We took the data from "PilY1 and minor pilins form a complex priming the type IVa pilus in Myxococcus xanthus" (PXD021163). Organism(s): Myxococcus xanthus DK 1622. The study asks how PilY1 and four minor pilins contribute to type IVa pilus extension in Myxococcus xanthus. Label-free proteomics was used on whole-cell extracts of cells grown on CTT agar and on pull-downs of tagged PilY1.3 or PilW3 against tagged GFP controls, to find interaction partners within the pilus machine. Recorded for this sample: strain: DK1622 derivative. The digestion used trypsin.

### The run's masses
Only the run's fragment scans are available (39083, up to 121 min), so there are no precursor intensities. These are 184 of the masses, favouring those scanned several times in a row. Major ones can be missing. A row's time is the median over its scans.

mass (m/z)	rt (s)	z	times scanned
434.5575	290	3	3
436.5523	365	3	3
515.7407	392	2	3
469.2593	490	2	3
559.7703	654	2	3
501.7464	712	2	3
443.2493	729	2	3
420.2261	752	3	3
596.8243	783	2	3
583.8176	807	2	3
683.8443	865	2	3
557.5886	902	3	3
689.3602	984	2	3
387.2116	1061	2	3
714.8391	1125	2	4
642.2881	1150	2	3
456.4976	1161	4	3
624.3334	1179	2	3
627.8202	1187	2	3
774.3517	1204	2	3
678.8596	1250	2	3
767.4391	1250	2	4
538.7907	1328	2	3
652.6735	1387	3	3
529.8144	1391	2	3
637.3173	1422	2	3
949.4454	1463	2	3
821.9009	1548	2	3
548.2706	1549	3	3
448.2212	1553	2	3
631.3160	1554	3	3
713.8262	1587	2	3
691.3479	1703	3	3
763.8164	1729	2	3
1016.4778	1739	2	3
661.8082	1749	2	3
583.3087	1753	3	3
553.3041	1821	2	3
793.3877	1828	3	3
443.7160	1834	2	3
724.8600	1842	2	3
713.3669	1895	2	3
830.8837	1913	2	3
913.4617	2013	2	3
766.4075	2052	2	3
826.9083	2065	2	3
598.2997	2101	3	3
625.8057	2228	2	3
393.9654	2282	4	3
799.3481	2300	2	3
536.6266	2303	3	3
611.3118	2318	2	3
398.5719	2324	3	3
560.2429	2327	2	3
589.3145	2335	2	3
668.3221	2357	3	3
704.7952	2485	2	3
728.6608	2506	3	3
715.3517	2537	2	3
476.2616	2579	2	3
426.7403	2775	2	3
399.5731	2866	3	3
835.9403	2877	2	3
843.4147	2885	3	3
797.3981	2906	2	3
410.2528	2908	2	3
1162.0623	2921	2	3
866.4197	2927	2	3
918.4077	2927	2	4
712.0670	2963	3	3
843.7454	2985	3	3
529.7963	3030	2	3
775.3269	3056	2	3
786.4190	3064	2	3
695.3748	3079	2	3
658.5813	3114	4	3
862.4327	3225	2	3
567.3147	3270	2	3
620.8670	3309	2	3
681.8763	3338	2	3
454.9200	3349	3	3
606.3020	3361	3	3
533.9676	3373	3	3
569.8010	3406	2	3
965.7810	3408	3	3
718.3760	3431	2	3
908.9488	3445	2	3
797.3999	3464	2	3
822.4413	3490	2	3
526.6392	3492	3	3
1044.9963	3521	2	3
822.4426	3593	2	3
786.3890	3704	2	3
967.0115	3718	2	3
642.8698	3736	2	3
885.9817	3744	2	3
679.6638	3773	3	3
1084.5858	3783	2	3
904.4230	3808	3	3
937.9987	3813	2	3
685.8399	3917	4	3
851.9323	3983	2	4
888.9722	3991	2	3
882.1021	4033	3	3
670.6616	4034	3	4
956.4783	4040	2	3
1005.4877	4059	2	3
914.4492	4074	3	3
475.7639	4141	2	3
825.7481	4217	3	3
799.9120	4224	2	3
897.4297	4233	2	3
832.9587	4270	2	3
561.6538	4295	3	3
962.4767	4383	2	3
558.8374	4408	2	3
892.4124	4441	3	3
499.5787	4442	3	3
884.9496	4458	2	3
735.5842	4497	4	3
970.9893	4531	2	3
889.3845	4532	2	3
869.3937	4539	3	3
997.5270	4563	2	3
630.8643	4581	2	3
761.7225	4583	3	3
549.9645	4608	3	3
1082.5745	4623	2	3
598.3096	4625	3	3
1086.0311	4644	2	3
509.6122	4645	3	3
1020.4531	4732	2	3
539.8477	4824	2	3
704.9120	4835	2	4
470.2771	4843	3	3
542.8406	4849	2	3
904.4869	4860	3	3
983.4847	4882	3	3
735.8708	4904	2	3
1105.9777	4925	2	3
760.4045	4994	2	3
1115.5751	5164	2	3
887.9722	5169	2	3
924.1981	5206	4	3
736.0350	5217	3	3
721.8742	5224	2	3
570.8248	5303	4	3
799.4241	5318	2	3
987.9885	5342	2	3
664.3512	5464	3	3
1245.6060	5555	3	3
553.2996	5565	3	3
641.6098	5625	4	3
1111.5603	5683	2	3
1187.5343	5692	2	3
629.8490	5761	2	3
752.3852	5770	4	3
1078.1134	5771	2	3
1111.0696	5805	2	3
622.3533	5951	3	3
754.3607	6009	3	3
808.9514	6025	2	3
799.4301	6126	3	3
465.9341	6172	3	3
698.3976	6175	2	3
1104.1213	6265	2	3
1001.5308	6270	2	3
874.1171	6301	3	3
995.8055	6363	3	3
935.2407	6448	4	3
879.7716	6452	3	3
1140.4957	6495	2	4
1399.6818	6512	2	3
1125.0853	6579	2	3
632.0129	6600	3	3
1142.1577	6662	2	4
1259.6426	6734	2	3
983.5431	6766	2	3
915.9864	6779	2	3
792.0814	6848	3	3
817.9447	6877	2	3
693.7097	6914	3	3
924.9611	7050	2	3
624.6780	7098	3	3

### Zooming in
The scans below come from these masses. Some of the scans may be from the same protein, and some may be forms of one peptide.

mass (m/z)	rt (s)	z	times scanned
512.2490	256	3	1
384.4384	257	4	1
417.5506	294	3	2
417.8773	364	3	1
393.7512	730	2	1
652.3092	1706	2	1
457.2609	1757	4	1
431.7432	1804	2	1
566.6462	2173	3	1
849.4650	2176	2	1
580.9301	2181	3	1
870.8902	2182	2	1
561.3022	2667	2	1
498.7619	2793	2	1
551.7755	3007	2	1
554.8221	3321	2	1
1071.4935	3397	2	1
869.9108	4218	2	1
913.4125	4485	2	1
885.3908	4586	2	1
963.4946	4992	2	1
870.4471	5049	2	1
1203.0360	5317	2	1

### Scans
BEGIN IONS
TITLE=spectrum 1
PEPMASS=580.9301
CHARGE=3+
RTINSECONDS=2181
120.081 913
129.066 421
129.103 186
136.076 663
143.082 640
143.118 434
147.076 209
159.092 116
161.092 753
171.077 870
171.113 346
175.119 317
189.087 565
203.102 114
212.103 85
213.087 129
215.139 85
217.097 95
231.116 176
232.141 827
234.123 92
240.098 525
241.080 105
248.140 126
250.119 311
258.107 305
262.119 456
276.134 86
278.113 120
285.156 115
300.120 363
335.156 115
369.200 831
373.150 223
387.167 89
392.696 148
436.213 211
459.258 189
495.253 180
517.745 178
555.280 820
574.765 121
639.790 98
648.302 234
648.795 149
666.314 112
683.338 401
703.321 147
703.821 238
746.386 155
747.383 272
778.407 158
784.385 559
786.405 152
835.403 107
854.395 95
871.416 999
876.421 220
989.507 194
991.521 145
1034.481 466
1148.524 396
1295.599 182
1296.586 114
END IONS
Peak assignments:
m/z 120.081: F immonium
m/z 136.076: Y immonium
m/z 159.092: W immonium
m/z 161.092: a_2
m/z 171.077: b_2-H2O
m/z 175.119: y_1
m/z 189.087: b_2
m/z 232.141: y_2
m/z 234.123: internal FN-CO
m/z 240.098: internal EQ-H2O
m/z 248.140: internal QF-CO
m/z 250.119: internal NY-CO
m/z 258.107: internal EQ
m/z 262.119: internal FN
m/z 276.134: internal QF
m/z 278.113: internal NY
m/z 300.120: b_3-H2O
m/z 369.200: y_3
m/z 392.696: y_6++
m/z 436.213: y_7++
m/z 517.745: y_8++
m/z 555.280: y_4
m/z 574.765: y_9++
m/z 639.790: y_10-NH3++
m/z 648.302: y_10++
m/z 666.314: y_5-NH3
m/z 683.338: y_5
m/z 703.321: y_11-H2O++
m/z 703.821: y_11-NH3++
m/z 784.385: y_6
m/z 854.395: y_7-NH3
m/z 871.416: y_7
m/z 1034.481: y_8
m/z 1148.524: y_9
m/z 1295.599: y_10
Putative peptide: STEQFNYSTQWHGR (high)
From: Uncharacterized protein (MXAN_6184, Q1CZ58)

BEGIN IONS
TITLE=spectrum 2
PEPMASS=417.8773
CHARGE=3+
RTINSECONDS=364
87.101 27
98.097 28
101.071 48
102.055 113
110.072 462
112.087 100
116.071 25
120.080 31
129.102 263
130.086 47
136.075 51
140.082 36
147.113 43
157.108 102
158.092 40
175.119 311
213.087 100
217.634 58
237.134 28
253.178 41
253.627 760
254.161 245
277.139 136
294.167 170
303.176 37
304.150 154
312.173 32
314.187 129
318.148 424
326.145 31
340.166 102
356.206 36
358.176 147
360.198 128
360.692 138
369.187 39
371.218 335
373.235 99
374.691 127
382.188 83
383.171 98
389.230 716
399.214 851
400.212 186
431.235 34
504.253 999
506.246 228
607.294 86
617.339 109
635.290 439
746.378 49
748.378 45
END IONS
Peak assignments:
m/z 101.071: Q immonium
m/z 102.055: E immonium
m/z 110.072: H immonium
m/z 112.087: R-NH3 immonium
m/z 157.108: y_1-H2O
m/z 158.092: y_1-NH3
m/z 175.119: y_1
m/z 213.087: internal PN[Deamidated]
m/z 253.627: b_4++
m/z 254.161: internal RP
m/z 277.139: b_2-NH3
m/z 294.167: b_2
m/z 303.176: y_2
m/z 318.148: b_5++
m/z 360.198: y_3
m/z 369.187: internal RPN[Deamidated]
m/z 374.691: b_6++
m/z 504.253: y_5
m/z 506.246: b_4
m/z 607.294: a_5
m/z 617.339: y_6
m/z 635.290: b_5
m/z 746.378: y_7
m/z 748.378: b_6
Putative peptide: HRPN[Deamidated]ELSGGQR (high)
From: ABC transporter, ATP-binding protein (MXAN_4174, Q1D4S4)

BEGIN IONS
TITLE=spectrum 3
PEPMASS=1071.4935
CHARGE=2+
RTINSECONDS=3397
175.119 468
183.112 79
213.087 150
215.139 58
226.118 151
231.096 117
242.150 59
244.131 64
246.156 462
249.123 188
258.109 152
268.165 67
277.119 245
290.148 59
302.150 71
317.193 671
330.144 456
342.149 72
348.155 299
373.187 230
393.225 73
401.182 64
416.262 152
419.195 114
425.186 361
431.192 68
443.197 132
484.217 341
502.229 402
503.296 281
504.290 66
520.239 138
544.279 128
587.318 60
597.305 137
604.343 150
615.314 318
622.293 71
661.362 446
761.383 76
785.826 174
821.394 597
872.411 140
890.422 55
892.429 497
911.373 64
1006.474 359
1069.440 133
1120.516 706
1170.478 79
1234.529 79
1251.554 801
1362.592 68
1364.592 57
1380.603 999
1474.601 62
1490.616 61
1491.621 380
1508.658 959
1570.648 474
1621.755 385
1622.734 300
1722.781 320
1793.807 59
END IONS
Peak assignments:
m/z 175.119: y_1
m/z 215.139: internal TL
m/z 226.118: internal AAT-H2O
m/z 242.150: internal LQ
m/z 244.131: internal AAT
m/z 246.156: y_2
m/z 249.123: a_2
m/z 258.109: internal QE
m/z 277.119: b_2
m/z 290.148: internal FAA
m/z 317.193: y_3
m/z 330.144: b_3-H2O
m/z 348.155: b_3
m/z 401.182: b_4-H2O
m/z 416.262: y_4
m/z 419.195: b_4
m/z 502.229: b_5-H2O
m/z 503.296: y_5
m/z 520.239: b_5
m/z 587.318: y_6-NH3
m/z 604.343: y_6
m/z 615.314: b_6-H2O
m/z 661.362: y_7
m/z 761.383: b_7
m/z 821.394: y_8
m/z 872.411: b_8-H2O
m/z 890.422: b_8
m/z 892.429: y_9
m/z 1006.474: y_10
m/z 1120.516: y_11
m/z 1234.529: y_12-NH3
m/z 1251.554: y_12
m/z 1362.592: y_13-H2O
m/z 1380.603: y_13
m/z 1491.621: y_14-NH3
m/z 1508.658: y_14
m/z 1621.755: y_15
m/z 1722.781: y_16
Putative peptide: EFAATLQEMNNAC[Carbamidomethyl]GTSVAAR via the M+1 peak (high)
From: Uncharacterized protein (MXAN_6184, Q1CZ58)

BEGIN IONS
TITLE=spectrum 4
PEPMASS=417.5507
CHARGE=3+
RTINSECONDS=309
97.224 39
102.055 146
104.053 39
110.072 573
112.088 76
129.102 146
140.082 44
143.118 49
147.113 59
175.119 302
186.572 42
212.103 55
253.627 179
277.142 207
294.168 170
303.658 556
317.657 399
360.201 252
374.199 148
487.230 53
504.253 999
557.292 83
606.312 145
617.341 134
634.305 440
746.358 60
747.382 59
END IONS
Relative to scan 2, this peptide measures about 0.98 Da lighter. The peaks in common include scan 2's b_2, y_1, y_3, y_5 and y_6. Moved by the same mass, divided by the ion's charge: that scan's b_5 to 634.305, b_5++ to 317.657, b_6++ to 374.199.
Peak assignments:
m/z 102.055: E immonium
m/z 110.072: H immonium
m/z 112.088: R-NH3 immonium
m/z 175.119: y_1
m/z 212.103: internal PN
m/z 277.142: b_2-NH3
m/z 294.168: b_2
m/z 317.657: b_5++
m/z 360.201: y_3
m/z 374.199: b_6++
m/z 487.230: y_5-NH3
m/z 504.253: y_5
m/z 557.292: y_10++
m/z 606.312: a_5
m/z 617.341: y_6
m/z 634.305: b_5
Putative peptide: HRPNELSGGQR (high)
From: ABC transporter, ATP-binding protein (MXAN_4174, Q1D4S4)

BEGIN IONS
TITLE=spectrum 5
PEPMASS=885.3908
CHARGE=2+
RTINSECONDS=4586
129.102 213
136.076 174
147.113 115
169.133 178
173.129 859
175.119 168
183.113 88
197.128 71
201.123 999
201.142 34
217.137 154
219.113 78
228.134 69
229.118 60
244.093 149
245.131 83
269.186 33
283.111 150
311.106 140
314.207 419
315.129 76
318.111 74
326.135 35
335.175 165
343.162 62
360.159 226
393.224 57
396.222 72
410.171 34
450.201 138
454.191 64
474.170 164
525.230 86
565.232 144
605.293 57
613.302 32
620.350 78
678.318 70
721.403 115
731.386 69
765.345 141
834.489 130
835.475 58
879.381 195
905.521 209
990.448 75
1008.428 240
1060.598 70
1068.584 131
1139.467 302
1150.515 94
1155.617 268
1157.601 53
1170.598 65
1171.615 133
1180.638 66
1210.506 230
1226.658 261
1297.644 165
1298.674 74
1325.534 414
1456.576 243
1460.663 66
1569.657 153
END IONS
Peak assignments: no assignments
Putative peptide: no confident match

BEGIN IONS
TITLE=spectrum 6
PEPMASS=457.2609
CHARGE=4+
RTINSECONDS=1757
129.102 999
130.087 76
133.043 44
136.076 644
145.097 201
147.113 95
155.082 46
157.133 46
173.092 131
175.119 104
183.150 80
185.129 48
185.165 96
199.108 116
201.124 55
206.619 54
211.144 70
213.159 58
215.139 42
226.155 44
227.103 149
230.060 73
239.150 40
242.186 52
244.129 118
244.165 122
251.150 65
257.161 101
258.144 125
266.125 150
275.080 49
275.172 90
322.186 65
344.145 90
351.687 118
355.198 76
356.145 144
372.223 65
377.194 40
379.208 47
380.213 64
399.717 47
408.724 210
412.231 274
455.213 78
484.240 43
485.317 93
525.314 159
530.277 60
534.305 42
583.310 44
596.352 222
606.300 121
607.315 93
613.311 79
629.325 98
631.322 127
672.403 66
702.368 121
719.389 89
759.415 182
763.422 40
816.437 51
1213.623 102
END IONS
Peak assignments:
m/z 129.102: y_1-H2O
m/z 130.087: y_1-NH3
m/z 136.076: Y immonium
m/z 147.113: y_1
m/z 206.619: y_3++
m/z 244.129: internal TAA
m/z 257.161: y_2-H2O
m/z 258.144: y_2-NH3
m/z 275.172: y_2
m/z 322.186: internal ALH
m/z 355.198: b_4-NH3
m/z 356.145: internal PEE
m/z 372.223: b_4
m/z 379.208: internal LHQ
m/z 380.213: y_6++
m/z 412.231: y_3
m/z 455.213: internal PEEV
m/z 484.240: internal KPEE
m/z 525.314: y_4
m/z 534.305: b_10++
m/z 596.352: y_5
m/z 607.315: y_10++
m/z 719.389: y_12-NH3++
m/z 759.415: y_6
m/z 763.422: y_13++
m/z 1213.623: y_10
Putative peptide: KTAALKPEEVYALHQK (high)
From: Uncharacterized protein (MXAN_6184, Q1CZ58)

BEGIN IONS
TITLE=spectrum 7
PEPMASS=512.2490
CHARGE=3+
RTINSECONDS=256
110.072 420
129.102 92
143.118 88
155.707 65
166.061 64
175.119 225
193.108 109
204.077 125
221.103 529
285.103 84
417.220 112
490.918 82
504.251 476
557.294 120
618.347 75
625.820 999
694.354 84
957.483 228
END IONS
Relative to scan 4, the neutral mass is about 284.09 Da heavier. Recurring here: that scan's y_1, y_5 and y_10++.
Peak assignments:
m/z 110.072: H immonium
m/z 175.119: y_1
m/z 221.103: b_2-CH4SO
m/z 285.103: b_2
m/z 417.220: y_4
m/z 490.918: precursor-CH4SO+++
m/z 504.251: y_5
m/z 557.294: y_10++
m/z 625.820: y_11++
m/z 694.354: y_12++
m/z 957.483: y_9
Putative peptide: M[Oxidation]HHRPNELSGGQR (high)
From: ABC transporter, ATP-binding protein (MXAN_4174, Q1D4S4)

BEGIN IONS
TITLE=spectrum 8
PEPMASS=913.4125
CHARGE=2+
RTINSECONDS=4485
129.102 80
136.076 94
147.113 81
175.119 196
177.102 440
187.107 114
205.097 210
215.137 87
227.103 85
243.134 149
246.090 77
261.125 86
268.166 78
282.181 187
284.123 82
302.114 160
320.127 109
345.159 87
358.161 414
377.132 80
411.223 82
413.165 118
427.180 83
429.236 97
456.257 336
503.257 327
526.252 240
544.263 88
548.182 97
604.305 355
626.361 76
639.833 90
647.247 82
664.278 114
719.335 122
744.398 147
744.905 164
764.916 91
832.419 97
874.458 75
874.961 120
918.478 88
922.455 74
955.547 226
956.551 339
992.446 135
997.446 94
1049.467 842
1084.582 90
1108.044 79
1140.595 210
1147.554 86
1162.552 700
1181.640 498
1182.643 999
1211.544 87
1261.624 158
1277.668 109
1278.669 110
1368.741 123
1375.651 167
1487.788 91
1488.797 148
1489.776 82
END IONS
Peak assignments:
m/z 175.119: y_1
m/z 302.114: b_3-H2O
m/z 320.127: b_3
m/z 345.159: internal MNV
m/z 377.132: internal MMN
m/z 503.257: y_5
m/z 548.182: b_5-NH3
m/z 604.305: y_6
m/z 647.247: b_6-NH3
m/z 664.278: b_6
m/z 719.335: y_7
m/z 832.419: y_8
m/z 992.446: y_9
m/z 1049.467: y_10
m/z 1162.552: y_11
m/z 1261.624: y_12
m/z 1375.651: y_13
Putative peptide: STMMNVLGC[Carbamidomethyl]LDTPSSGR (high)
From: ABC transporter, ATP-binding protein (MXAN_4174, Q1D4S4)
Probably co-isolated: IEDVSVPEPGEGELLLK/2 at m/z 912.49, with y_1 147.113, b_2 243.134, b_3 358.161, b_5 544.263, y_9 955.547, y_10 1084.582, y_11 1181.640

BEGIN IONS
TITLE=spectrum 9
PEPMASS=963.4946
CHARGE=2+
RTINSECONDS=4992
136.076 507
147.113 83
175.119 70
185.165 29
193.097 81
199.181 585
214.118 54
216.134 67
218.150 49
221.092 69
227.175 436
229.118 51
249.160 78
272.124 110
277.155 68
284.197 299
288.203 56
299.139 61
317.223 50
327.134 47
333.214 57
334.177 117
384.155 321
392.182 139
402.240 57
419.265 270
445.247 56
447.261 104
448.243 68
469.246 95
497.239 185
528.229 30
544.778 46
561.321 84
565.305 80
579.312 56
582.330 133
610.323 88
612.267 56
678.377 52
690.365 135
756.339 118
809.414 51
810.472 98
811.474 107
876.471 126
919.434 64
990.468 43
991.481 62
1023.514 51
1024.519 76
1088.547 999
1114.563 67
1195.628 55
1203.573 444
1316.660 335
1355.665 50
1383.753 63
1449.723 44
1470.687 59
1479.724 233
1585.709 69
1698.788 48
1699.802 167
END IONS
Peak assignments:
m/z 136.076: Y immonium
m/z 147.113: y_1
m/z 193.097: internal GY-CO
m/z 199.181: a_2
m/z 221.092: internal GY
m/z 227.175: b_2
m/z 229.118: internal LD
m/z 249.160: internal YL-CO
m/z 277.155: internal YL
m/z 284.197: b_3
m/z 299.139: internal YY-CO
m/z 327.134: internal YY
m/z 333.214: y_3
m/z 334.177: internal IGY
m/z 384.155: internal GYY
m/z 392.182: internal YLD
m/z 419.265: a_4
m/z 447.261: b_4
m/z 448.243: y_4
m/z 497.239: internal IGYY
m/z 528.229: internal PDSVE
m/z 544.778: y_10++
m/z 561.321: y_5
m/z 582.330: a_5
m/z 610.323: b_5
m/z 690.365: y_6
m/z 876.471: y_8
m/z 1088.547: y_10
m/z 1203.573: y_11
m/z 1316.660: y_12
m/z 1479.724: y_13
m/z 1699.802: y_15
Putative peptide: LIGYYLDPDSVELDSVK (high)
From: FAD-binding monooxygenase, PheA/TfdB family (MXAN_3533, Q1D6J6)

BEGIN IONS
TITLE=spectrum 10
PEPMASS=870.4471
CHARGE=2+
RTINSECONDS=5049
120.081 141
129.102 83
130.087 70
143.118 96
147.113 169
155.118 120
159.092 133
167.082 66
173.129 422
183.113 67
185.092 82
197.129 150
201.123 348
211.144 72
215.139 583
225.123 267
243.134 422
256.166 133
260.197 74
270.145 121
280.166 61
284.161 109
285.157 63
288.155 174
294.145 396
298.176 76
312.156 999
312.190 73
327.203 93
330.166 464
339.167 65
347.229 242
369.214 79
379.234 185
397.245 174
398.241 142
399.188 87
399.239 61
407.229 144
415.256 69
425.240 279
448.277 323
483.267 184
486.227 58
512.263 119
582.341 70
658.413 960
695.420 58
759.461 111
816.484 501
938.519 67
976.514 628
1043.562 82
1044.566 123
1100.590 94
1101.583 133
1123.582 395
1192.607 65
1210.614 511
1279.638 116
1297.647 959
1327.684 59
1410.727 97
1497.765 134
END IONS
Peak assignments:
m/z 120.081: F immonium
m/z 129.102: y_1-H2O
m/z 130.087: y_1-NH3
m/z 147.113: y_1
m/z 173.129: internal LS-CO
m/z 183.113: internal LS-H2O
m/z 201.123: internal LS
m/z 211.144: internal PL
m/z 215.139: a_2
m/z 225.123: b_2-H2O
m/z 243.134: b_2
m/z 260.197: y_2
m/z 270.145: internal SIS-H2O
m/z 288.155: internal SIS
m/z 312.156: b_3-H2O
m/z 312.190: internal TPL
m/z 330.166: b_3
m/z 347.229: y_3
m/z 369.214: internal GTPL
m/z 415.256: internal LTSL
m/z 425.240: b_4-H2O
m/z 448.277: y_4
m/z 658.413: y_6
m/z 759.461: y_7
m/z 816.484: y_8
m/z 976.514: y_9
m/z 1123.582: y_10
m/z 1192.607: y_11-H2O
m/z 1210.614: y_11
m/z 1279.638: y_12-H2O
m/z 1297.647: y_12
m/z 1410.727: y_13
m/z 1497.765: y_14
Putative peptide: ELSISSFC[Carbamidomethyl]GTPLTSLK (high)
From: Uncharacterized protein (MXAN_6184, Q1CZ58)

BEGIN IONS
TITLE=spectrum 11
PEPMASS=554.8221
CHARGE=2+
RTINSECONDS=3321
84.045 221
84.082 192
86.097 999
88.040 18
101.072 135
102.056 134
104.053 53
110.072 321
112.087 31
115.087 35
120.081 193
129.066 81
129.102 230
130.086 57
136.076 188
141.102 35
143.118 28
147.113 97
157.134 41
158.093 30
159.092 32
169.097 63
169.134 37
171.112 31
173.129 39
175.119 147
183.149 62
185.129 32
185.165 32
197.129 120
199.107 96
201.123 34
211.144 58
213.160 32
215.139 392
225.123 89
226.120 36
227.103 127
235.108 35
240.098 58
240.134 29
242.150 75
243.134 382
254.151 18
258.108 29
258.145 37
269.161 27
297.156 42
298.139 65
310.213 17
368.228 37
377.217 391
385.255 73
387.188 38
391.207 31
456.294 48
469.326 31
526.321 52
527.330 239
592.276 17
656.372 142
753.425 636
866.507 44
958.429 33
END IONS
Peak assignments:
m/z 84.045: E-H2O immonium
m/z 86.097: L/I immonium
m/z 102.056: a_1
m/z 112.087: R-NH3 immonium
m/z 141.102: internal AP-CO
m/z 158.093: y_1-NH3
m/z 169.097: internal AP
m/z 175.119: y_1
m/z 183.149: internal LP-CO
m/z 199.107: internal PE-CO
m/z 211.144: internal LP
m/z 215.139: a_2
m/z 225.123: b_2-H2O
m/z 227.103: internal PE
m/z 240.134: internal AAP
m/z 243.134: b_2
m/z 298.139: internal PEA
m/z 368.228: y_3-NH3
m/z 377.217: y_7++
m/z 385.255: y_3
m/z 456.294: y_4
m/z 527.330: y_5
m/z 656.372: y_6
m/z 753.425: y_7
m/z 866.507: y_8
Putative peptide: ELLPEAAPLR (high)
From: Exopolyphosphatase (MXAN_0080, Q1DG60)

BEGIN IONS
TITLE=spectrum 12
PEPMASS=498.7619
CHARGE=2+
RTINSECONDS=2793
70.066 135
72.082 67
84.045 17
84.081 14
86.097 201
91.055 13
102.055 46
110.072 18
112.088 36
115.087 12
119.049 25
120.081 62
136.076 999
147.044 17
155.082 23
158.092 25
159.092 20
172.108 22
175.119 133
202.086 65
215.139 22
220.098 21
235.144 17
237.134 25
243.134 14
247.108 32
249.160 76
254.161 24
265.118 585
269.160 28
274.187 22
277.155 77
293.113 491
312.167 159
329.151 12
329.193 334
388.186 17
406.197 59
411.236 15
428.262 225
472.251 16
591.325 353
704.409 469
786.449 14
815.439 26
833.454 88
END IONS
Peak assignments:
m/z 70.066: P immonium
m/z 72.082: V immonium
m/z 84.045: E-H2O immonium
m/z 86.097: L/I immonium
m/z 102.055: E immonium
m/z 112.088: R-NH3 immonium
m/z 136.076: Y immonium
m/z 155.082: internal PG
m/z 158.092: y_1-NH3
m/z 175.119: y_1
m/z 215.139: internal EL-CO
m/z 243.134: internal EL
m/z 249.160: internal LY-CO
m/z 265.118: a_2
m/z 277.155: internal LY
m/z 293.113: b_2
m/z 312.167: y_3-NH3
m/z 329.193: y_3
m/z 388.186: b_3-H2O
m/z 406.197: b_3
m/z 411.236: y_4-NH3
m/z 428.262: y_4
m/z 591.325: y_5
m/z 704.409: y_6
m/z 815.439: y_7-H2O
m/z 833.454: y_7
Putative peptide: YELYVPGR (high)
From: Uncharacterized protein (MXAN_6184, Q1CZ58)

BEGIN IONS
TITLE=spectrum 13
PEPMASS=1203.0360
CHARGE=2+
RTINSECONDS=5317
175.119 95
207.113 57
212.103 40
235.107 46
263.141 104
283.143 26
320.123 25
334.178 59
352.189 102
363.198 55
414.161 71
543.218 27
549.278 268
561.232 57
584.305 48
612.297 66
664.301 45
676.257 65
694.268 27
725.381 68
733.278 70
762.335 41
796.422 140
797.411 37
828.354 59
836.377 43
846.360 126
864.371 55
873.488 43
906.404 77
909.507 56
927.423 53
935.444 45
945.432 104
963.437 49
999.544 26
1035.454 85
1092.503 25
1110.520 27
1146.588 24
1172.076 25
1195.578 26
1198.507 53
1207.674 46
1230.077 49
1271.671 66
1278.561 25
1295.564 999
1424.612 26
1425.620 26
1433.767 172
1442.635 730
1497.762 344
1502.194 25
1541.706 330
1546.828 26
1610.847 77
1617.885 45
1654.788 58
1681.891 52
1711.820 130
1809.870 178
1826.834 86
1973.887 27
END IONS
Peak assignments:
m/z 175.119: y_1
m/z 320.123: internal FDG
m/z 363.198: y_3
m/z 414.161: b_5-H2O
m/z 549.278: y_4
m/z 561.232: b_6-H2O
m/z 664.301: y_5
m/z 676.257: b_7-H2O
m/z 694.268: b_7
m/z 733.278: b_8-H2O
m/z 836.377: a_9
m/z 846.360: b_9-H2O
m/z 864.371: b_9
m/z 906.404: y_7
m/z 935.444: a_10
m/z 945.432: b_10-H2O
m/z 963.437: b_10
m/z 1035.454: y_8
m/z 1092.503: b_11-H2O
m/z 1110.520: b_11
m/z 1198.507: y_9
m/z 1295.564: y_10
m/z 1424.612: y_11-H2O
m/z 1425.620: y_11-NH3
m/z 1442.635: y_11
m/z 1541.706: y_12
m/z 1654.788: y_13
m/z 1711.820: y_14
m/z 1826.834: y_15
m/z 1973.887: y_16
Putative peptide: GTGSEFDGLVFPYEQNDWSTR (high)
From: Uncharacterized protein (MXAN_6184, Q1CZ58)
Probably co-isolated: NPETGLLALPEPTEAGPAQM[Oxidation]LIK/2 at m/z 1203.63, with b_2 212.103, b_6 612.297, b_7 725.381, b_8 796.422, y_8 873.488, b_9 909.507, y_12 1271.671, y_14 1497.762, y_15 1610.847, y_16 1681.891

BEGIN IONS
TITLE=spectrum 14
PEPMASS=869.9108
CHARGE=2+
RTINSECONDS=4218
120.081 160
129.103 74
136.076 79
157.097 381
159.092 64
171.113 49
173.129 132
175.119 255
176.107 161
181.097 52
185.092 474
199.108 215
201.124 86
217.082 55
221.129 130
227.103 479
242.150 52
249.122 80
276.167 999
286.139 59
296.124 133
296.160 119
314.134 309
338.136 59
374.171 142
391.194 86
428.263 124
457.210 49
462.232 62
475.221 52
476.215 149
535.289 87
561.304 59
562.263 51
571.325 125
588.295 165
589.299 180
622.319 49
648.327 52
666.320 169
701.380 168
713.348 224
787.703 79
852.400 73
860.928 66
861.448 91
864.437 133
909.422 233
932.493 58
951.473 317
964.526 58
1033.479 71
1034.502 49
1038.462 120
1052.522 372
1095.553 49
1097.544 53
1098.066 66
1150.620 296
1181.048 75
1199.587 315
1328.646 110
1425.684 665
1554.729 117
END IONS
Peak assignments:
m/z 120.081: F immonium
m/z 136.076: Y immonium
m/z 157.097: a_2
m/z 175.119: y_1
m/z 185.092: b_2
m/z 199.108: internal PE-CO
m/z 227.103: internal PE
m/z 286.139: a_3
m/z 296.124: b_3-H2O
m/z 314.134: b_3
m/z 374.171: internal PEF
m/z 428.263: y_4
m/z 475.221: internal PEFT
m/z 588.295: y_5
m/z 701.380: y_6
m/z 713.348: y_12++
m/z 864.437: y_7
m/z 951.473: y_8
m/z 1034.502: y_9-H2O
m/z 1052.522: y_9
m/z 1199.587: y_10
m/z 1328.646: y_11
m/z 1425.684: y_12
m/z 1554.729: y_13
Putative peptide: SPEPEFTSYLC[Carbamidomethyl]GPVR (high)
From: FAD-binding monooxygenase, PheA/TfdB family (MXAN_3533, Q1D6J6)
Probably co-isolated: FTPPTPAASKDEESLEGWGFADTR/3 at m/z 870.41, with b_2 249.122, y_2 276.167, y_3 391.194, y_4 462.232, y_6 666.320, y_7 852.400, y_8 909.422, y_9 1038.462

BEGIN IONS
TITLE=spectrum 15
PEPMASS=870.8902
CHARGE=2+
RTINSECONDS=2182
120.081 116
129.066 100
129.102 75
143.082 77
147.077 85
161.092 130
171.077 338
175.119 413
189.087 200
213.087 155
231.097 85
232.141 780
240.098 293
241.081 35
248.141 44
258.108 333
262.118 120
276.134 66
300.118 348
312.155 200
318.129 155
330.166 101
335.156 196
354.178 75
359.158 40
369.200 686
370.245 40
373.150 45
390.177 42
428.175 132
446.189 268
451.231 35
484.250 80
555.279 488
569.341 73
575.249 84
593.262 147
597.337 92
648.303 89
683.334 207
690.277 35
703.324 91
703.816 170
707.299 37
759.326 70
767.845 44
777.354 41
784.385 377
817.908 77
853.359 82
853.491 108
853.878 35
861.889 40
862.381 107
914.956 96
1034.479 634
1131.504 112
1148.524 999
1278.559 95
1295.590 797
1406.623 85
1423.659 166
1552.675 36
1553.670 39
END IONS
The same neutral mass as scan 1, in a different charge state and at about the same time. The peaks in common include scan 1's y_3, y_4, y_5, y_6, y_8, y_9, y_10 and y_10++.
Peak assignments:
m/z 120.081: F immonium
m/z 161.092: a_2
m/z 171.077: b_2-H2O
m/z 175.119: y_1
m/z 189.087: b_2
m/z 213.087: internal TE-H2O
m/z 231.097: internal TE
m/z 232.141: y_2
m/z 240.098: internal EQ-H2O
m/z 248.141: internal QF-CO
m/z 258.108: internal EQ
m/z 262.118: internal FN
m/z 276.134: internal QF
m/z 300.118: b_3-H2O
m/z 318.129: b_3
m/z 359.158: internal TEQ
m/z 369.200: y_3
m/z 390.177: internal QFN
m/z 428.175: b_4-H2O
m/z 446.189: b_4
m/z 555.279: y_4
m/z 575.249: b_5-H2O
m/z 593.262: b_5
m/z 648.303: y_10++
m/z 683.334: y_5
m/z 690.277: b_6-NH3
m/z 703.324: y_11-H2O++
m/z 703.816: y_11-NH3++
m/z 707.299: b_6
m/z 767.845: y_12-H2O++
m/z 784.385: y_6
m/z 861.889: precursor-H2O++
m/z 862.381: precursor-NH3++
m/z 1034.479: y_8
m/z 1131.504: y_9-NH3
m/z 1148.524: y_9
m/z 1278.559: y_10-NH3
m/z 1295.590: y_10
m/z 1406.623: y_11-NH3
m/z 1423.659: y_11
Putative peptide: STEQFNYSTQWHGR (high)
From: Uncharacterized protein (MXAN_6184, Q1CZ58)

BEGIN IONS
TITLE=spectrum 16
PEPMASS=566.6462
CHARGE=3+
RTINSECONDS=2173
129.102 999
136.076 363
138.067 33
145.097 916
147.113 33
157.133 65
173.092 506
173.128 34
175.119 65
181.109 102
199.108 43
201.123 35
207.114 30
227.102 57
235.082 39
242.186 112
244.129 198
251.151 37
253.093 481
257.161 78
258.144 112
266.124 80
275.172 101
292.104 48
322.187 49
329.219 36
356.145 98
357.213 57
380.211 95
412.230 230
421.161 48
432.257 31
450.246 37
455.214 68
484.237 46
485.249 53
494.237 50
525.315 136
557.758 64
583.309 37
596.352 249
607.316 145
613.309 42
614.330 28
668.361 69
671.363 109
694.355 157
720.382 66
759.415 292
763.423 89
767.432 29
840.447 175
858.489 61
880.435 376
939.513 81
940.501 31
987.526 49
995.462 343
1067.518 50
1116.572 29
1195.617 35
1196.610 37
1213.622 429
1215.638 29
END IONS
Compared with scan 6, the neutral mass is about 128.10 Da lighter. The peaks in common include that scan's y_3, y_4, y_5, y_6, y_6++, y_10, y_10++ and y_13++. Shifted by that mass: scan 6's b_4 to 244.129 (b_3 here).
Peak assignments:
m/z 129.102: y_1-H2O
m/z 136.076: Y immonium
m/z 145.097: a_2
m/z 147.113: y_1
m/z 173.092: b_2
m/z 199.108: internal PE-CO
m/z 227.102: internal PE
m/z 242.186: internal LK
m/z 244.129: b_3
m/z 251.151: internal LH
m/z 257.161: y_2-H2O
m/z 258.144: y_2-NH3
m/z 266.124: internal HQ
m/z 275.172: y_2
m/z 322.187: internal ALH
m/z 329.219: a_4
m/z 356.145: internal PEE
m/z 357.213: b_4
m/z 380.211: y_6++
m/z 412.230: y_3
m/z 450.246: internal ALHQ
m/z 455.214: internal PEEV
m/z 484.237: internal KPEE
m/z 485.249: internal YALH
m/z 525.315: y_4
m/z 596.352: y_5
m/z 607.316: y_10++
m/z 671.363: y_11++
m/z 759.415: y_6
m/z 763.423: y_13++
m/z 840.447: b_8
m/z 858.489: y_7
m/z 939.513: b_9
m/z 987.526: y_8
m/z 1116.572: y_9
m/z 1195.617: y_10-H2O
m/z 1196.610: y_10-H2O 13C
m/z 1213.622: y_10
Putative peptide: TAALKPEEVYALHQK (high)
From: Uncharacterized protein (MXAN_6184, Q1CZ58)

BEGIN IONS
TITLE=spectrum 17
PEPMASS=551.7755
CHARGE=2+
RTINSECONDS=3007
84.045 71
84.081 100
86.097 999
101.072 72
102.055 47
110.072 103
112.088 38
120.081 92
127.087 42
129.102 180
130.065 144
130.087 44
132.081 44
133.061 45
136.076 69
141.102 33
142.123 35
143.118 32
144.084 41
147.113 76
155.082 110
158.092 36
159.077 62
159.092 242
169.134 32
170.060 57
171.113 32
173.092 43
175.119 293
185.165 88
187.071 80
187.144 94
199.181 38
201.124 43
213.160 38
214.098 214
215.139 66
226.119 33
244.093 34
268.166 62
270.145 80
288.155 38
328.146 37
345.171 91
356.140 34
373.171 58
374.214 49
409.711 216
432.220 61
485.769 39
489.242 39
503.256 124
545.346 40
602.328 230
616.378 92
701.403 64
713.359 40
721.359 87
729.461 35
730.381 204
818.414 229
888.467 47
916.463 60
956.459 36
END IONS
Peak assignments:
m/z 84.045: Q-NH3 immonium
m/z 101.072: Q immonium
m/z 112.088: R-NH3 immonium
m/z 158.092: y_1-NH3
m/z 159.092: W immonium
m/z 175.119: y_1
m/z 345.171: a_2
m/z 373.171: b_2
m/z 432.220: y_4
m/z 503.256: y_5
m/z 602.328: y_6
m/z 713.359: y_7-NH3
m/z 730.381: y_7
m/z 916.463: y_8
Putative peptide: WWQVAAADR (high)
From: FAD-binding monooxygenase, PheA/TfdB family (MXAN_3533, Q1D6J6)

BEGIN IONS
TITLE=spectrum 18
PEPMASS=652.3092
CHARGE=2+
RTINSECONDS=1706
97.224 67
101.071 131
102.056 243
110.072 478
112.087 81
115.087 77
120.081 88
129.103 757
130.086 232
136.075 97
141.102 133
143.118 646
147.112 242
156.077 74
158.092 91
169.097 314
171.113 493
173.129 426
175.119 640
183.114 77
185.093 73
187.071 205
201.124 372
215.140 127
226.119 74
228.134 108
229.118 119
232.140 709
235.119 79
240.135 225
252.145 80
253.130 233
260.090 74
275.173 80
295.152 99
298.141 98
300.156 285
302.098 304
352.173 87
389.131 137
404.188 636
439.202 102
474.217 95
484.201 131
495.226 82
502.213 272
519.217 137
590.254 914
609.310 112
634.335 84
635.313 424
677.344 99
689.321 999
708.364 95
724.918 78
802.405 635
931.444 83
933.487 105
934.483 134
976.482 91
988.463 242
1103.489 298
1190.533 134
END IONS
Peak assignments:
m/z 102.056: E immonium
m/z 112.087: R-NH3 immonium
m/z 143.118: internal VA-CO
m/z 158.092: y_1-NH3
m/z 171.113: internal VA
m/z 173.129: a_2
m/z 175.119: y_1
m/z 183.114: b_2-H2O
m/z 187.071: internal GE
m/z 201.124: b_2
m/z 232.140: y_2
m/z 260.090: internal SDG
m/z 298.141: b_3-H2O
m/z 300.156: internal GEI
m/z 302.098: internal DGE
m/z 389.131: internal SDGE
m/z 404.188: y_4
m/z 474.217: a_5
m/z 484.201: b_5-H2O
m/z 502.213: b_5
m/z 519.217: y_5
m/z 590.254: y_6
m/z 689.321: y_7
m/z 802.405: y_8
m/z 931.444: y_9
m/z 988.463: y_10
m/z 1103.489: y_11
m/z 1190.533: y_12
Putative peptide: LSDGEIVADGDGR (high)
From: ABC transporter, ATP-binding protein (MXAN_4174, Q1D4S4)

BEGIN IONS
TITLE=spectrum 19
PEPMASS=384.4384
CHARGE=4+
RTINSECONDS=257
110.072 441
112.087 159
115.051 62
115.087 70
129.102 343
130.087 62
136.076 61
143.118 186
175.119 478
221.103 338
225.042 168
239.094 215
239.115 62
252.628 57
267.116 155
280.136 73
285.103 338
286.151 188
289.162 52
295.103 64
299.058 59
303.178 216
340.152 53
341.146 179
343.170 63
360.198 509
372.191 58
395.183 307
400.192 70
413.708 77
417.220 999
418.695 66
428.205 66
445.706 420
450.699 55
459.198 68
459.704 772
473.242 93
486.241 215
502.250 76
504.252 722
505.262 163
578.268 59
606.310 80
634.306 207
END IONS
Same neutral mass as scan 7, at another charge and at about the same time. The peaks in common include scan 7's b_2, y_1, y_4 and y_5.
Peak assignments:
m/z 110.072: H immonium
m/z 112.087: R-NH3 immonium
m/z 115.051: internal GG
m/z 175.119: y_1
m/z 221.103: b_2-CH4SO
m/z 252.628: y_5++
m/z 285.103: b_2
m/z 286.151: y_2-NH3
m/z 303.178: y_2
m/z 341.146: internal PNE
m/z 343.170: y_3-NH3
m/z 360.198: y_3
m/z 395.183: b_6++
m/z 400.192: y_4-NH3
m/z 417.220: y_4
m/z 450.699: b_7-H2O++
m/z 459.704: b_7++
m/z 486.241: y_5-H2O
m/z 504.252: y_5
m/z 505.262: internal HRPN
m/z 578.268: b_4
Putative peptide: M[Oxidation]HHRPNELSGGQR (high)
From: ABC transporter, ATP-binding protein (MXAN_4174, Q1D4S4)

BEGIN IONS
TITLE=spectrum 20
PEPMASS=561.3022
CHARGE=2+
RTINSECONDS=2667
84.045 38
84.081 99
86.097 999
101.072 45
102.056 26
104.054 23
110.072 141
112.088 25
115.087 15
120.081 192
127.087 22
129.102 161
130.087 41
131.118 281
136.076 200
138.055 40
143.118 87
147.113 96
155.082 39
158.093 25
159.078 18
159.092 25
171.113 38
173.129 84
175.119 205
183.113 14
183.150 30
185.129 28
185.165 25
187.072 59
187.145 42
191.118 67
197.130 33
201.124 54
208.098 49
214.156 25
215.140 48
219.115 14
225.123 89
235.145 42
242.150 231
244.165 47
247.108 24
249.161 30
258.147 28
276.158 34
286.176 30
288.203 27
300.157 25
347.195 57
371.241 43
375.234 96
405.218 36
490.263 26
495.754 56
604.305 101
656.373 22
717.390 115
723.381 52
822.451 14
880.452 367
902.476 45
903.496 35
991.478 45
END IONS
Peak assignments:
m/z 84.045: Q-NH3 immonium
m/z 86.097: L/I immonium
m/z 101.072: Q immonium
m/z 112.088: R-NH3 immonium
m/z 136.076: Y immonium
m/z 158.093: y_1-NH3
m/z 173.129: internal SL-CO
m/z 175.119: y_1
m/z 183.113: internal SL-H2O
m/z 201.124: internal SL
m/z 214.156: a_2
m/z 225.123: b_2-NH3
m/z 242.150: b_2
m/z 288.203: y_2
m/z 375.234: y_3
m/z 405.218: b_3
m/z 490.263: y_4
m/z 495.754: y_8-H2O++
m/z 604.305: y_5
m/z 717.390: y_6
m/z 880.452: y_7
m/z 991.478: y_8-NH3
Putative peptide: LQYLNDSLR (high)
From: FAD-binding monooxygenase, PheA/TfdB family (MXAN_3533, Q1D6J6)

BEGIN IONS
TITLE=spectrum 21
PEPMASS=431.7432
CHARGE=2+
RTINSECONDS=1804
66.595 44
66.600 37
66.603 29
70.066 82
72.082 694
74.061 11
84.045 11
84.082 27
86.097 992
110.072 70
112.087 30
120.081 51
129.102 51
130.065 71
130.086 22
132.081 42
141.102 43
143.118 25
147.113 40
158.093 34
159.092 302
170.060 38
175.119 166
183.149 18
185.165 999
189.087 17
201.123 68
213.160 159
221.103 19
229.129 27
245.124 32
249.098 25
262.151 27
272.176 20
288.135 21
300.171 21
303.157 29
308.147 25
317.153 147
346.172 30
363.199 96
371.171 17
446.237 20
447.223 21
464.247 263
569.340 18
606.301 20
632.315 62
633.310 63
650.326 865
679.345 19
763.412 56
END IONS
Peak assignments:
m/z 72.082: V immonium
m/z 74.061: T immonium
m/z 86.097: L/I immonium
m/z 112.087: R-NH3 immonium
m/z 158.093: y_1-NH3
m/z 159.092: W immonium
m/z 175.119: y_1
m/z 185.165: a_2
m/z 189.087: internal TS
m/z 213.160: b_2
m/z 245.124: y_2-NH3
m/z 262.151: y_2
m/z 272.176: internal IW-CO
m/z 288.135: internal WT
m/z 300.171: internal IW
m/z 317.153: y_5-NH3++
m/z 346.172: y_3-NH3
m/z 363.199: y_3
m/z 446.237: y_4-H2O
m/z 447.223: y_4-NH3
m/z 464.247: y_4
m/z 632.315: y_5-H2O
m/z 650.326: y_5
m/z 763.412: y_6
Putative peptide: VIWTTSR (high)
From: Uncharacterized protein (MXAN_6184, Q1CZ58)

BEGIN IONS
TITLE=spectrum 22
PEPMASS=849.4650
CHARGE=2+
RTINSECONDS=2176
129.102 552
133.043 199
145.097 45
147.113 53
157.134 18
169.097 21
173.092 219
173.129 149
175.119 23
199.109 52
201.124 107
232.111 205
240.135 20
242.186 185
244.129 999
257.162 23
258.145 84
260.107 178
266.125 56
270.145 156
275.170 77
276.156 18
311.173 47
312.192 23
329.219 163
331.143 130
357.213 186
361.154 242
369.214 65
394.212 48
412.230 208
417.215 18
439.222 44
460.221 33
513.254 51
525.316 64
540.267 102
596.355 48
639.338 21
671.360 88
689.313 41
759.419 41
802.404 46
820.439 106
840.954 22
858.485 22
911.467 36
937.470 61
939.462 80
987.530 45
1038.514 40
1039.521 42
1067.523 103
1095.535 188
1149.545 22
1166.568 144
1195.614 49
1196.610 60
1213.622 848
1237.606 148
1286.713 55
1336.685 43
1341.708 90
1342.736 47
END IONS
The same neutral mass as scan 16, in a different charge state and at about the same time. Recurring here: that scan's y_3, y_4, y_5, y_6, y_7, y_8, y_10 and y_11++.
Peak assignments:
m/z 129.102: y_1-H2O
m/z 145.097: a_2
m/z 147.113: y_1
m/z 173.092: b_2
m/z 242.186: internal LK
m/z 244.129: b_3
m/z 257.162: y_2-H2O
m/z 258.145: y_2-NH3
m/z 266.125: internal HQ
m/z 275.170: y_2
m/z 329.219: a_4
m/z 357.213: b_4
m/z 412.230: y_3
m/z 525.316: y_4
m/z 596.355: y_5
m/z 671.360: y_11++
m/z 689.313: internal PEEVYA
m/z 759.419: y_6
m/z 840.954: precursor-NH3++
m/z 858.485: y_7
m/z 987.530: y_8
m/z 1195.614: y_10-H2O
m/z 1196.610: y_10-NH3
m/z 1213.622: y_10
m/z 1286.713: b_12
m/z 1341.708: y_11
Putative peptide: TAALKPEEVYALHQK (high)
From: Uncharacterized protein (MXAN_6184, Q1CZ58)
Probably co-isolated: TVC[Carbamidomethyl]VAAGTSPNVTYEK/2 at m/z 848.91, with b_2 201.124, y_2 276.156, b_3 361.154, y_3 439.222, b_4 460.221, y_4 540.267, y_5 639.338, y_9 1038.514, y_10 1095.535, y_11 1166.568, y_12 1237.606

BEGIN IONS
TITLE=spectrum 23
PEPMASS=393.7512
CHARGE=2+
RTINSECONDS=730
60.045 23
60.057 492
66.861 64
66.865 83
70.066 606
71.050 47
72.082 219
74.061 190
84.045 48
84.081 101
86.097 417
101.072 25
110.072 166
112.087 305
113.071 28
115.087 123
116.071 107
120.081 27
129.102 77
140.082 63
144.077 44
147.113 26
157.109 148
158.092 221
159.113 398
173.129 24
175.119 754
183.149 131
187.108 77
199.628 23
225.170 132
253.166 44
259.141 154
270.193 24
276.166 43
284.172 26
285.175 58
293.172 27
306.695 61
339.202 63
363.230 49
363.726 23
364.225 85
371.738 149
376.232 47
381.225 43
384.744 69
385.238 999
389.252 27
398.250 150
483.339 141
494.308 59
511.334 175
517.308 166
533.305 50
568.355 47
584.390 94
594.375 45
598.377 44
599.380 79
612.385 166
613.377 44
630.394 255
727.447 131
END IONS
Peak assignments:
m/z 74.061: T immonium
m/z 86.097: L/I immonium
m/z 112.087: R-NH3 immonium
m/z 157.109: y_1-H2O
m/z 158.092: y_1-NH3
m/z 175.119: y_1
m/z 199.628: b_4++
m/z 253.166: b_2-NH3
m/z 259.141: y_2-NH3
m/z 270.193: b_2
m/z 276.166: y_2
m/z 306.695: b_6++
m/z 381.225: b_4-NH3
m/z 384.744: precursor-H2O++
m/z 385.238: precursor-NH3++
m/z 389.252: y_3
m/z 398.250: b_4
m/z 483.339: a_5
m/z 494.308: b_5-NH3
m/z 511.334: b_5
m/z 517.308: y_5
m/z 584.390: a_6
m/z 594.375: b_6-H2O
m/z 612.385: b_6
m/z 630.394: y_6
Putative peptide: RLAGITR (high)
From: Uncharacterized protein (MXAN_3996, Q1D596)

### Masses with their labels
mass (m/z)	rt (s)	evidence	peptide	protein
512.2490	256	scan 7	M[Oxidation]HHRPNELSGGQR	ABC transporter, ATP-binding protein (Q1D4S4)
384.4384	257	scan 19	M[Oxidation]HHRPNELSGGQR	ABC transporter, ATP-binding protein (Q1D4S4)
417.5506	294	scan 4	HRPNELSGGQR	ABC transporter, ATP-binding protein (Q1D4S4)
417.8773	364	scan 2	HRPN[Deamidated]ELSGGQR	ABC transporter, ATP-binding protein (Q1D4S4)
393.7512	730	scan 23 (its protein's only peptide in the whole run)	RLAGITR	Uncharacterized protein (Q1D596) (rests on one peptide)
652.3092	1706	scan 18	LSDGEIVADGDGR	ABC transporter, ATP-binding protein (Q1D4S4)
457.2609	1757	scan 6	KTAALKPEEVYALHQK	Uncharacterized protein (Q1CZ58)
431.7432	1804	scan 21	VIWTTSR	Uncharacterized protein (Q1CZ58)
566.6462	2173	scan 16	TAALKPEEVYALHQK	Uncharacterized protein (Q1CZ58)
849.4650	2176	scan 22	TAALKPEEVYALHQK	Uncharacterized protein (Q1CZ58)
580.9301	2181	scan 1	STEQFNYSTQWHGR	Uncharacterized protein (Q1CZ58)
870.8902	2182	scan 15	STEQFNYSTQWHGR	Uncharacterized protein (Q1CZ58)
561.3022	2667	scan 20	LQYLNDSLR	FAD-binding monooxygenase, PheA/TfdB family (Q1D6J6)
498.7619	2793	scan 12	YELYVPGR	Uncharacterized protein (Q1CZ58)
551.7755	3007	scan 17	WWQVAAADR	FAD-binding monooxygenase, PheA/TfdB family (Q1D6J6)
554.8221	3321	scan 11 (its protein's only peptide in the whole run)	ELLPEAAPLR	Exopolyphosphatase (Q1DG60) (rests on one peptide)
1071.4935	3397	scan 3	EFAATLQEMNNAC[Carbamidomethyl]GTSVAAR via the M+1 peak	Uncharacterized protein (Q1CZ58)
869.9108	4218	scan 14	SPEPEFTSYLC[Carbamidomethyl]GPVR	FAD-binding monooxygenase, PheA/TfdB family (Q1D6J6)
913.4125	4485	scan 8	STMMNVLGC[Carbamidomethyl]LDTPSSGR	ABC transporter, ATP-binding protein (Q1D4S4)
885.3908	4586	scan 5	not assigned	-
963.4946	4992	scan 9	LIGYYLDPDSVELDSVK	FAD-binding monooxygenase, PheA/TfdB family (Q1D6J6)
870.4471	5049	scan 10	ELSISSFC[Carbamidomethyl]GTPLTSLK	Uncharacterized protein (Q1CZ58)
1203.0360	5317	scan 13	GTGSEFDGLVFPYEQNDWSTR	Uncharacterized protein (Q1CZ58)

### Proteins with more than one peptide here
- Scans 1, 3, 6, 10, 12, 13, 15, 16, 21 and 22: 8 peptides of Uncharacterized protein (MXAN_6184, Q1CZ58). These scans cover residues 104-138, 150-157, 169-184, 209-228, 241-256 and 293-299 of its 316 residues.
- Scans 2, 4, 7, 8, 18 and 19: 4 peptides of ABC transporter, ATP-binding protein (MXAN_4174, Q1D4S4). These scans cover residues 54-70, 144-156 and 222-234 of its 250 residues.
- Scans 9, 14, 17 and 20: 4 peptides of FAD-binding monooxygenase, PheA/TfdB family (MXAN_3533, Q1D6J6). These scans cover residues 76-84, 199-213, 249-265 and 462-470 of its 541 residues.